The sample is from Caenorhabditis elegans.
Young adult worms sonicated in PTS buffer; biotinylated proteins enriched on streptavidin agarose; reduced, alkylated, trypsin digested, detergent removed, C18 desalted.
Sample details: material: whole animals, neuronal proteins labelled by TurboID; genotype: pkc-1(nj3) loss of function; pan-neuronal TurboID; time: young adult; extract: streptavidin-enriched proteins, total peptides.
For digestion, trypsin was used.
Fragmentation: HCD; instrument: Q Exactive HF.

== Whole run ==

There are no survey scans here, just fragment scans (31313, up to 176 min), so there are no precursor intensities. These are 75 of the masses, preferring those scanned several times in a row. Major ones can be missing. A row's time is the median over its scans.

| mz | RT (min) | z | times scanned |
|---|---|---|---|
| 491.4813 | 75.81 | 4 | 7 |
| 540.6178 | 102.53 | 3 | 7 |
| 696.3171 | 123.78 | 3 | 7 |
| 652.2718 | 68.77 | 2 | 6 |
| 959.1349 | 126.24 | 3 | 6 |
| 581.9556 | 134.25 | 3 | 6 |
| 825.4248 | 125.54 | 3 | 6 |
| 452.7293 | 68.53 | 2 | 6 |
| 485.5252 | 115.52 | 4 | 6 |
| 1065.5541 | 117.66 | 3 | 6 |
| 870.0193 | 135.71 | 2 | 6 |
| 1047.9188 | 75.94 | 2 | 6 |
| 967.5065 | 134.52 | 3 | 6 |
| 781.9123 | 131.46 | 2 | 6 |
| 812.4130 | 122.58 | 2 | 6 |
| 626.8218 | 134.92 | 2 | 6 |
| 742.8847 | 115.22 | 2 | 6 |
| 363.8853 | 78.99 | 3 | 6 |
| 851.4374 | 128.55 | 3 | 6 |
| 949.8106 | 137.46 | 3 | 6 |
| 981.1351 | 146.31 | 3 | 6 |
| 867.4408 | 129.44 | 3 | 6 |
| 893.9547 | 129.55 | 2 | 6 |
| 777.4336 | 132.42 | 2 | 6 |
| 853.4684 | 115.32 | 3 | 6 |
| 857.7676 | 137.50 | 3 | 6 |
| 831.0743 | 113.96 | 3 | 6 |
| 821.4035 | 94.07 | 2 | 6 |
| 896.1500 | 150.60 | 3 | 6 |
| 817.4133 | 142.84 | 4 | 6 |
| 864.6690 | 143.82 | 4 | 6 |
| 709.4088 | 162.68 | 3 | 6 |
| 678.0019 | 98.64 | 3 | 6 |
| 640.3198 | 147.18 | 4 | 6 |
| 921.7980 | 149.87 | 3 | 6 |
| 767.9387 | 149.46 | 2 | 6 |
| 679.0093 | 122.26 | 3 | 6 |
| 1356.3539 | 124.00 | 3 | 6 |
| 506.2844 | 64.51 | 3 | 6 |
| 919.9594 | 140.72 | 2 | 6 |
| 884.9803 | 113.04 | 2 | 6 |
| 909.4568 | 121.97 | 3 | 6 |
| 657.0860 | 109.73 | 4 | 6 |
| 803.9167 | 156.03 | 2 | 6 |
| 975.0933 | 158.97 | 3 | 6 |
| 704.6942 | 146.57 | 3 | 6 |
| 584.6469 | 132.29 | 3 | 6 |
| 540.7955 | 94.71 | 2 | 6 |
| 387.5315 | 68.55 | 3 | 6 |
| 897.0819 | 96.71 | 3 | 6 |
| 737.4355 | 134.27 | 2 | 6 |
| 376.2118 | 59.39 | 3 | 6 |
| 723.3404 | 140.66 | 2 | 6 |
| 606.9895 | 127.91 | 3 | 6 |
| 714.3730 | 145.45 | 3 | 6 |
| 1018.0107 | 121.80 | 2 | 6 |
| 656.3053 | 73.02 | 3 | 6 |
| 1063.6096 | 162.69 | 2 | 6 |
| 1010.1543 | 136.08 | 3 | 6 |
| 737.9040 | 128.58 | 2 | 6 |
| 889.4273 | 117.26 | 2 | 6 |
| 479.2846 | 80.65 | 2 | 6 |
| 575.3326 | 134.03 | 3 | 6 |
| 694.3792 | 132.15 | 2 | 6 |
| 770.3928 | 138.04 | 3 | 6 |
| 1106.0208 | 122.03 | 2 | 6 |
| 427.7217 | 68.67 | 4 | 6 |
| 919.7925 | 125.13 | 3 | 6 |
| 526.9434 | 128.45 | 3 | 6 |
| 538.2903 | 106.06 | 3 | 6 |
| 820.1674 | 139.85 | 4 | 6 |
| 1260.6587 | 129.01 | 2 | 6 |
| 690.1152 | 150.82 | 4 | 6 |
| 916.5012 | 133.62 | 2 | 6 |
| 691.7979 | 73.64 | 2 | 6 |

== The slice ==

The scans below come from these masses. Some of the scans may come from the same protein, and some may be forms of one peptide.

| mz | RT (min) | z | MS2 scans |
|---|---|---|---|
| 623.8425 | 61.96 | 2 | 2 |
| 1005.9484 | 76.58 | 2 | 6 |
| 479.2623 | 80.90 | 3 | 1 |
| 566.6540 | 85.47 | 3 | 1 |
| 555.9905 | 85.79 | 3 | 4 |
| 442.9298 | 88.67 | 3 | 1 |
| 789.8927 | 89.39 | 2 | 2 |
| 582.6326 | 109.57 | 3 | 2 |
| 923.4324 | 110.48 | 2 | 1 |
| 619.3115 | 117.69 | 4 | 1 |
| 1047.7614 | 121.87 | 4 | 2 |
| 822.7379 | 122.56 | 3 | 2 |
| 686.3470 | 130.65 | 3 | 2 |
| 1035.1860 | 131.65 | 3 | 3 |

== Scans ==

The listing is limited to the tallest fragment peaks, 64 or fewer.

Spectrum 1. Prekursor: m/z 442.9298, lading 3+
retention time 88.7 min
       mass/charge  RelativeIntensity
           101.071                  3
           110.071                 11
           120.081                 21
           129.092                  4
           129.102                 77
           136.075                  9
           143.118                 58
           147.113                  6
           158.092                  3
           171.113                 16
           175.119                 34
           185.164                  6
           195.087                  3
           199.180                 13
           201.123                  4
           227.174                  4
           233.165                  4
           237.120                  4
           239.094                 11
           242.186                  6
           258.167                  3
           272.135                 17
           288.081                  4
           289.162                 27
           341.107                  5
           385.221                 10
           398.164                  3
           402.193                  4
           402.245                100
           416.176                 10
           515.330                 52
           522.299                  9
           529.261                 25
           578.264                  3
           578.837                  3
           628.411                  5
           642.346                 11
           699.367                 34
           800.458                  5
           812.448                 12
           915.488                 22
Possible sequences:
  AVIKDGDILLNR - 0.99
Fragment matches:
175.119  y1
289.162  y2
402.245  y3
515.330  y4
258.167  y4^2+
628.411  y5
800.458  y7
915.488  y8
522.299  y9^2+
578.837  y10^2+
171.113  b2
699.367  b7
812.448  b8
158.092  y1-NH3
272.135  y2-NH3
385.221  y3-NH3
143.118  a2
199.180  internal-IL-CO
227.174  internal-IL
242.186  internal-IK
288.081  internal-DGD
416.176  internal-KDGD

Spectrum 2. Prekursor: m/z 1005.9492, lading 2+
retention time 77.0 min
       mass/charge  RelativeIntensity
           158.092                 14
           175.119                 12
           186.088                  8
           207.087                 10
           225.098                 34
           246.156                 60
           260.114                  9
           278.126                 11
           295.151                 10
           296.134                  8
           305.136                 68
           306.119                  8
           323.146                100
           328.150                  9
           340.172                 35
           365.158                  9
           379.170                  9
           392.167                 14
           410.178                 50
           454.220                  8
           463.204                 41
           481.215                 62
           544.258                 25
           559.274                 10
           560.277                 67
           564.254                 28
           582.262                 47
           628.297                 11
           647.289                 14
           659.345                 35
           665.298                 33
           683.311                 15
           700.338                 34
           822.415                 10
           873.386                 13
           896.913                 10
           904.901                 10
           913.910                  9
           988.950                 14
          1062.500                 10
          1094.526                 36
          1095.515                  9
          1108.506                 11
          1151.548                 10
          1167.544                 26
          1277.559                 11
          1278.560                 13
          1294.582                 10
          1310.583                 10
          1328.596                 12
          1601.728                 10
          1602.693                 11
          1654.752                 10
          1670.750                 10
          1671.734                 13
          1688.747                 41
Possible sequences: no reliable match

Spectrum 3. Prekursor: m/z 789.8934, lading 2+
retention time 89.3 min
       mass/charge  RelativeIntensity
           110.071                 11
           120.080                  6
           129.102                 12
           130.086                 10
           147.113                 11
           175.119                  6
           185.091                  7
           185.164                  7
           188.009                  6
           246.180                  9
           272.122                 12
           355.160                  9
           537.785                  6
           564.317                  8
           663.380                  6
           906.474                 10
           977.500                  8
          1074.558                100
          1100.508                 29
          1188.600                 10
Possible sequences: unknown

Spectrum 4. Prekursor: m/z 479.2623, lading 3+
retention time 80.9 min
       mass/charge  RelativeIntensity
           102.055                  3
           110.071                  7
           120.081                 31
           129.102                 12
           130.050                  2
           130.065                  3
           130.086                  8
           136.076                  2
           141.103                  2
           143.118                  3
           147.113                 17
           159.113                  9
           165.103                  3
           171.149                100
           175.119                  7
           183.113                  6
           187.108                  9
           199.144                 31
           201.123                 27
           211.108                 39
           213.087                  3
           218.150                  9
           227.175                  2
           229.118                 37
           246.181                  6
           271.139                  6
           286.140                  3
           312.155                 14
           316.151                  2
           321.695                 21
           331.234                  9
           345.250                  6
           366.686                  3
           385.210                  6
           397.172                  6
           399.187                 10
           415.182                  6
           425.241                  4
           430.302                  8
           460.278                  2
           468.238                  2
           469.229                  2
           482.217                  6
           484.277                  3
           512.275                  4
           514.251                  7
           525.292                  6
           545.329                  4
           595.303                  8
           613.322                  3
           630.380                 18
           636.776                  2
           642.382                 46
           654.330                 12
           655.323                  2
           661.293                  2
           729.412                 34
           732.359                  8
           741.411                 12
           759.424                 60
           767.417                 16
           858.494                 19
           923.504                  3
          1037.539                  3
Possible sequences:
  IDAVNGVIEVNHR - 0.95
Fragment matches:
175.119  y1
525.292  y4
654.330  y5
767.417  y6
923.504  y8
1037.539  y9
229.118  b2
211.108  b2-H2O
201.123  a2
271.139  internal-VNG
286.140  internal-DAV
102.055  imm. E
110.071  imm. H
Likely also present: VVEGLDVVK/2 at m/z 479.28, with y1 147.113, b2 199.144, y2 246.181, y3 345.250, b4 385.210, y4 460.278, b6 613.322, y6 630.380, y7 759.424, y8 858.494

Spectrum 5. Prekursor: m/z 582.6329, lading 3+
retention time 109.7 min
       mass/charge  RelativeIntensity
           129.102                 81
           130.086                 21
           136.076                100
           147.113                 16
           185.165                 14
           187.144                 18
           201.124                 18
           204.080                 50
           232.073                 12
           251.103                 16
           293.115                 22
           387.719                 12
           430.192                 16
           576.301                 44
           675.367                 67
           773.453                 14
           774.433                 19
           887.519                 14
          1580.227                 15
Possible sequences:
  C(cam)ASYLYTLVVADKDK - 0.90
Fragment matches:
147.113  y1
576.301  y5
675.367  y6
774.433  y7
387.719  y7^2+
887.519  y8
232.073  b2
129.102  y1-H2O
130.086  y1-NH3
204.080  a2
251.103  internal-SY
430.192  internal-ADKD
136.076  imm. Y

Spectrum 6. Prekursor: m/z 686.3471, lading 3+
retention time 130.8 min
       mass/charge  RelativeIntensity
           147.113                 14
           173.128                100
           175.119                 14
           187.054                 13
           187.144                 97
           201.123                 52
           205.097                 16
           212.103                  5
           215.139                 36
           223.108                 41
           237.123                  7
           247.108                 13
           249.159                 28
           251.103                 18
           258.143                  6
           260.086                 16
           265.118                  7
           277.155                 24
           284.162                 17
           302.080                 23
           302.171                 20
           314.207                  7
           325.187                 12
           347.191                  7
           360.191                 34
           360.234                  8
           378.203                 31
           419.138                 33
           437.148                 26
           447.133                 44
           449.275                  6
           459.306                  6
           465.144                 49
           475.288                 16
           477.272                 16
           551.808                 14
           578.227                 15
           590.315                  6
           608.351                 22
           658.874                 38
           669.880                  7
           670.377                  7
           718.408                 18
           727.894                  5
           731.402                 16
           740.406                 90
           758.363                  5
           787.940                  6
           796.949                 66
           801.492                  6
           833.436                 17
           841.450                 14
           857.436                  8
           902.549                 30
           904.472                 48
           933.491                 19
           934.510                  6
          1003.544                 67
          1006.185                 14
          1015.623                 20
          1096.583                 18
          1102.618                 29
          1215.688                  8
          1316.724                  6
Possible sequences:
  C(pyrocam)ASYLYTLVVADKDKAEK - 0.70
  another sequence or form - 0.30
Fragment matches:
147.113  y1
347.191  y3
475.288  y4
590.315  y5
718.408  y6
833.436  y7
904.472  y8
1003.544  y9
1102.618  y10
551.808  y10^2+
1215.688  y11
608.351  y11^2+
658.874  y12^2+
740.406  y13^2+
796.949  y14^2+
302.080  b3
465.144  b4
578.227  b5
258.143  y2-H2O
731.402  y13-H2O^2+
787.940  y14-H2O^2+
447.133  b4-H2O
187.054  a2
437.148  a4
187.144  internal-TL-CO
215.139  internal-TL
223.108  internal-SY-CO
237.123  internal-YT-CO
247.108  internal-YT-H2O
249.159  internal-YL-CO
251.103  internal-SY
265.118  internal-YT
277.155  internal-YL
314.207  internal-TLV
360.191  internal-LYT-H2O
378.203  internal-LYT
477.272  internal-YTLV

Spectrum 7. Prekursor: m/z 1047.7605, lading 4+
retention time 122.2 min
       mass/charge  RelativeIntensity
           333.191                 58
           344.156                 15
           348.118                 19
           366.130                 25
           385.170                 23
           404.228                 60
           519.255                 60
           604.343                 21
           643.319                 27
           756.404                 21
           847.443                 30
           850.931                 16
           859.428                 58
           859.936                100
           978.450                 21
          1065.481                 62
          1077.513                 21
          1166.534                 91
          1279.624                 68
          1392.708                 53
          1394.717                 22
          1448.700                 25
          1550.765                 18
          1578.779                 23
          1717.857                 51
Possible sequences: no peptide assigned

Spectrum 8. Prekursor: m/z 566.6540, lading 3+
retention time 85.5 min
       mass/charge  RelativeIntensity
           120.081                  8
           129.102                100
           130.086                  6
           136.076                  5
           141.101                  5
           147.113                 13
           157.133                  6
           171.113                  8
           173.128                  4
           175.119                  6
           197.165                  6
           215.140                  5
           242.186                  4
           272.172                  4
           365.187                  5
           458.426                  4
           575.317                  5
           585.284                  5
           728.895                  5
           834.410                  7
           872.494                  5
Possible sequences:
  KIPTEKEPVTPIW(diox)K - 0.40
  another sequence or form - 0.60
Fragment matches:
147.113  y1
365.187  y2
575.317  y4
872.494  y7
728.895  y12^2+
242.186  b2
129.102  y1-H2O
130.086  y1-NH3

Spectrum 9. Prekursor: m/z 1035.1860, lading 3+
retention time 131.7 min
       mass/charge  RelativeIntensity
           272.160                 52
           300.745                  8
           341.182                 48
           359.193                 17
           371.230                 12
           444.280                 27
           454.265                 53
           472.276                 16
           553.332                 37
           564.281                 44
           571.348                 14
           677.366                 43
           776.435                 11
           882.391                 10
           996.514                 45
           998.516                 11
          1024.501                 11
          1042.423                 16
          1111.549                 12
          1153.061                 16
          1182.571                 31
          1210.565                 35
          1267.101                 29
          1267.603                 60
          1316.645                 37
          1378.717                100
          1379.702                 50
Possible sequences:
  SLTGLVIDSGDGVTHC(cam)IPVADGYVIGSC(cam)IK - 0.90
Fragment matches:
564.281  y5
677.366  y6
776.435  y7
996.514  y9
1111.549  y10
1182.571  y11
1378.717  y13
1153.061  y22^2+
1210.565  y23^2+
1267.101  y24^2+
1316.645  y25^2+
359.193  b4
472.276  b5
571.348  b6
341.182  b4-H2O
454.265  b5-H2O
553.332  b6-H2O
444.280  a5
272.160  internal-LTG
371.230  internal-TGLV
1267.603  y24^2+ M+1

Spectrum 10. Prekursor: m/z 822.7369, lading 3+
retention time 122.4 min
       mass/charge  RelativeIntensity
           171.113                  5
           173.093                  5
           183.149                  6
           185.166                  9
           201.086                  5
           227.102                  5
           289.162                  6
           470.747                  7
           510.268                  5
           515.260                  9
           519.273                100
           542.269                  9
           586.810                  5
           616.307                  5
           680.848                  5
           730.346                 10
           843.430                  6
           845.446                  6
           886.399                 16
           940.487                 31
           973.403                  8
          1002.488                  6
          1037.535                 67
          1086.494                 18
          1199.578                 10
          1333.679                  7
Possible sequences:
  AEPEDHFFLLTEPPLNTPENR - 0.99
Fragment matches:
289.162  y2
515.260  y4
616.307  y5
730.346  y6
843.430  y7
940.487  y8
470.747  y8^2+
1037.535  y9
519.273  y9^2+
201.086  b2
973.403  b8
1086.494  b9
1199.578  b10
510.268  y9-H2O^2+
173.093  a2
227.102  internal-EP

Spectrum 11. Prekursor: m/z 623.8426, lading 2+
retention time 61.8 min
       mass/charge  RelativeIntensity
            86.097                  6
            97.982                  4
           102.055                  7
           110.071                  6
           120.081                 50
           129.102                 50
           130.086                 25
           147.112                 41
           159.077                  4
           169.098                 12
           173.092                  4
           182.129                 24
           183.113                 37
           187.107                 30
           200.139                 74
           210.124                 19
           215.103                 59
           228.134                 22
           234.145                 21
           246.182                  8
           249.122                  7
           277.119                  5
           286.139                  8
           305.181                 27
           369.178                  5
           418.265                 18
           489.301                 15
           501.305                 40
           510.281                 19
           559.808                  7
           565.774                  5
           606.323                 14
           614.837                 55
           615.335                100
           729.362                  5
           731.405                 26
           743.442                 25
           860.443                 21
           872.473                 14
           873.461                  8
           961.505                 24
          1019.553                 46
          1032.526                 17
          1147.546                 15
Possible sequences:
  QVFEKNPGTVK - 0.99
Fragment matches:
147.112  y1
246.182  y2
501.305  y5
743.442  y7
872.473  y8
1019.553  y9
510.281  y9^2+
559.808  y10^2+
228.134  b2
129.102  y1-H2O
130.086  y1-NH3
210.124  b2-H2O
729.362  b6-NH3
200.139  a2
614.837  p-H2O^2+
159.077  internal-GT
249.122  internal-FE-CO
277.119  internal-FE
102.055  imm. E
120.081  imm. F
Likely also present: VDATENQALASK/2 at m/z 623.82, with b2 215.103, y2 234.145, b3 286.139, y3 305.181, y4 418.265, y5 489.301, y7 731.405, y8 860.443

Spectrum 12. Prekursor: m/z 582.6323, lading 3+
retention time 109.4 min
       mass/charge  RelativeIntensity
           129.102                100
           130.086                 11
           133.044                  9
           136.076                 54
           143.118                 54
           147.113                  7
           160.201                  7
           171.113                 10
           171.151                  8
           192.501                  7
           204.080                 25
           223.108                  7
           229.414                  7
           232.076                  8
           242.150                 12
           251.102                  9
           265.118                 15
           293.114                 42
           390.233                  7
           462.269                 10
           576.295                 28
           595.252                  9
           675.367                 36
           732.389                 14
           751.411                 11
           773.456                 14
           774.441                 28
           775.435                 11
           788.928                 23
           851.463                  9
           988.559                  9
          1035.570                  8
The same precursor as scan 5 and at about the same time. Recurring here: that scan's b2, y1, y5, y6 and y7.
Possible sequences:
  C(cam)ASYLYTLVVADKDK - 0.99
Fragment matches:
147.113  y1
390.233  y3
576.295  y5
675.367  y6
774.441  y7
988.559  y9
232.076  b2
595.252  b5
129.102  y1-H2O
130.086  y1-NH3
133.044  a1
204.080  a2
136.076  imm. Y

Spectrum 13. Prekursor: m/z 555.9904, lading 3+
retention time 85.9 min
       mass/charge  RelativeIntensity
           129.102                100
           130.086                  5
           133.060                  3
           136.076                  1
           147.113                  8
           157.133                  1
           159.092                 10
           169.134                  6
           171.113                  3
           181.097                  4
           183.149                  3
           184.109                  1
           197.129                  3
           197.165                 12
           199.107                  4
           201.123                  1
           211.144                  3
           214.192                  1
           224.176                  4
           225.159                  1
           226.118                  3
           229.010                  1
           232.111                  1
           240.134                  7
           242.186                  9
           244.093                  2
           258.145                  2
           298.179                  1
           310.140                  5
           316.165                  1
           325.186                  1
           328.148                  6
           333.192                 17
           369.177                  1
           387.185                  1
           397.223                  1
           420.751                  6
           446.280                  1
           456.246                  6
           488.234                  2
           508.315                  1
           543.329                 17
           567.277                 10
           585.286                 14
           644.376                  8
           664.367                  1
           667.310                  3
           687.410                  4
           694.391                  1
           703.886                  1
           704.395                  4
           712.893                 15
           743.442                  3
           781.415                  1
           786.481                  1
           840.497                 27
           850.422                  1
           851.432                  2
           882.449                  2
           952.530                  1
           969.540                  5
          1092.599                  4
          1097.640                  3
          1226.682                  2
Possible sequences:
  KIPTEKEPVTPIWK - 0.99
Fragment matches:
147.113  y1
333.192  y2
446.280  y3
543.329  y4
644.376  y5
743.442  y6
840.497  y7
420.751  y7^2+
969.540  y8
1097.640  y9
1226.682  y10
664.367  y11^2+
712.893  y12^2+
242.186  b2
129.102  y1-H2O
130.086  y1-NH3
316.165  y2-NH3
703.886  y12-H2O^2+
224.176  b2-H2O
225.159  b2-NH3
214.192  a2
310.140  internal-PTE-H2O
328.148  internal-PTE
369.177  internal-EKE-H2O
387.185  internal-EKE
397.223  internal-PIW
456.246  internal-PTEK
488.234  internal-TEKE
508.315  internal-PVTPI
585.286  internal-PTEKE
694.391  internal-PVTPIW
159.092  imm. W

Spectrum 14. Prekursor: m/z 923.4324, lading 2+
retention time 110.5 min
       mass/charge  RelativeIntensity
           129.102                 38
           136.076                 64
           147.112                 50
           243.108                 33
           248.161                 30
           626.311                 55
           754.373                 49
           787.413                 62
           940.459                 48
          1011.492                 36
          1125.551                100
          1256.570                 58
Possible sequences:
  YAQNLMNAWQNTYTK - 0.99
Fragment matches:
147.112  y1
248.161  y2
626.311  y5
754.373  y6
940.459  y7
1011.492  y8
1125.551  y9
1256.570  y10
129.102  y1-H2O
243.108  internal-QN
136.076  imm. Y

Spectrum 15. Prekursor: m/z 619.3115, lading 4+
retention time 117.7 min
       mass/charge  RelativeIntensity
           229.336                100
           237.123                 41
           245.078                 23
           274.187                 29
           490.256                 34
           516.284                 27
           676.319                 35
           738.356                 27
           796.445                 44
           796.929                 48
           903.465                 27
Possible sequences:
  KIDEITAEVEDAEKNLGESEVR - 0.90
Fragment matches:
274.187  y2
490.256  y4
676.319  y6
903.465  y8
516.284  y9^2+
738.356  y13^2+
237.123  y4-NH3^2+
245.078  internal-DE

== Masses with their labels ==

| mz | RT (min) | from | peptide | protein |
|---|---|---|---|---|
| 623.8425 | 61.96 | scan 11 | QVFEKNPGTVK | rpl-18A |
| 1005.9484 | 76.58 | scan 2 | unlabelled | - |
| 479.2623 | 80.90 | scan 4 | IDAVNGVIEVNHR | rpn-7 |
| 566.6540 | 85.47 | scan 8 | KIPTEKEPVTPIW(diox)K (only a guess) | rpl-18A, if the peptide is right |
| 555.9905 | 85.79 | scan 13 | KIPTEKEPVTPIWK | rpl-18A |
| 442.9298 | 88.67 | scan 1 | AVIKDGDILLNR | rpn-7 |
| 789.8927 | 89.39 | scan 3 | unlabelled | - |
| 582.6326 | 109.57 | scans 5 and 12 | C(cam)ASYLYTLVVADKDK | rpl-38 |
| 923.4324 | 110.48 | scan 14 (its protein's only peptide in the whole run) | YAQNLMNAWQNTYTK | nspg-10 (rests on one peptide) |
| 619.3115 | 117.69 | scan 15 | KIDEITAEVEDAEKNLGESEVR | rpn-7 |
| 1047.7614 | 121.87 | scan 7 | unlabelled | - |
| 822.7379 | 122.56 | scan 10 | AEPEDHFFLLTEPPLNTPENR | arx-1 |
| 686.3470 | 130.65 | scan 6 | C(pyrocam)ASYLYTLVVADKDKAEK (uncertain) | rpl-38, if the peptide is right |
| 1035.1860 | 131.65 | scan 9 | SLTGLVIDSGDGVTHC(cam)IPVADGYVIGSC(cam)IK | arx-1 |

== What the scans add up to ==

- Scans 1, 4 and 15: 3 peptides of 26S proteasome non-ATPase regulatory subunit 6 (rpn-7, Q20585). These scans cover residues 94-115, 368-380 and 389-400 of its 410 residues.
- Scans 9 and 10: 2 peptides of Actin-related protein 3 (arx-1, Q9N4I0). These scans cover residues 110-130 and 169-198 of its 425 residues.
- Scans 11 and 13: 2 peptides of Large ribosomal subunit protein eL20 (rpl-18A, O44480). These scans cover residues 19-32 and 69-79 of its 180 residues. Scan 8 may belong here too.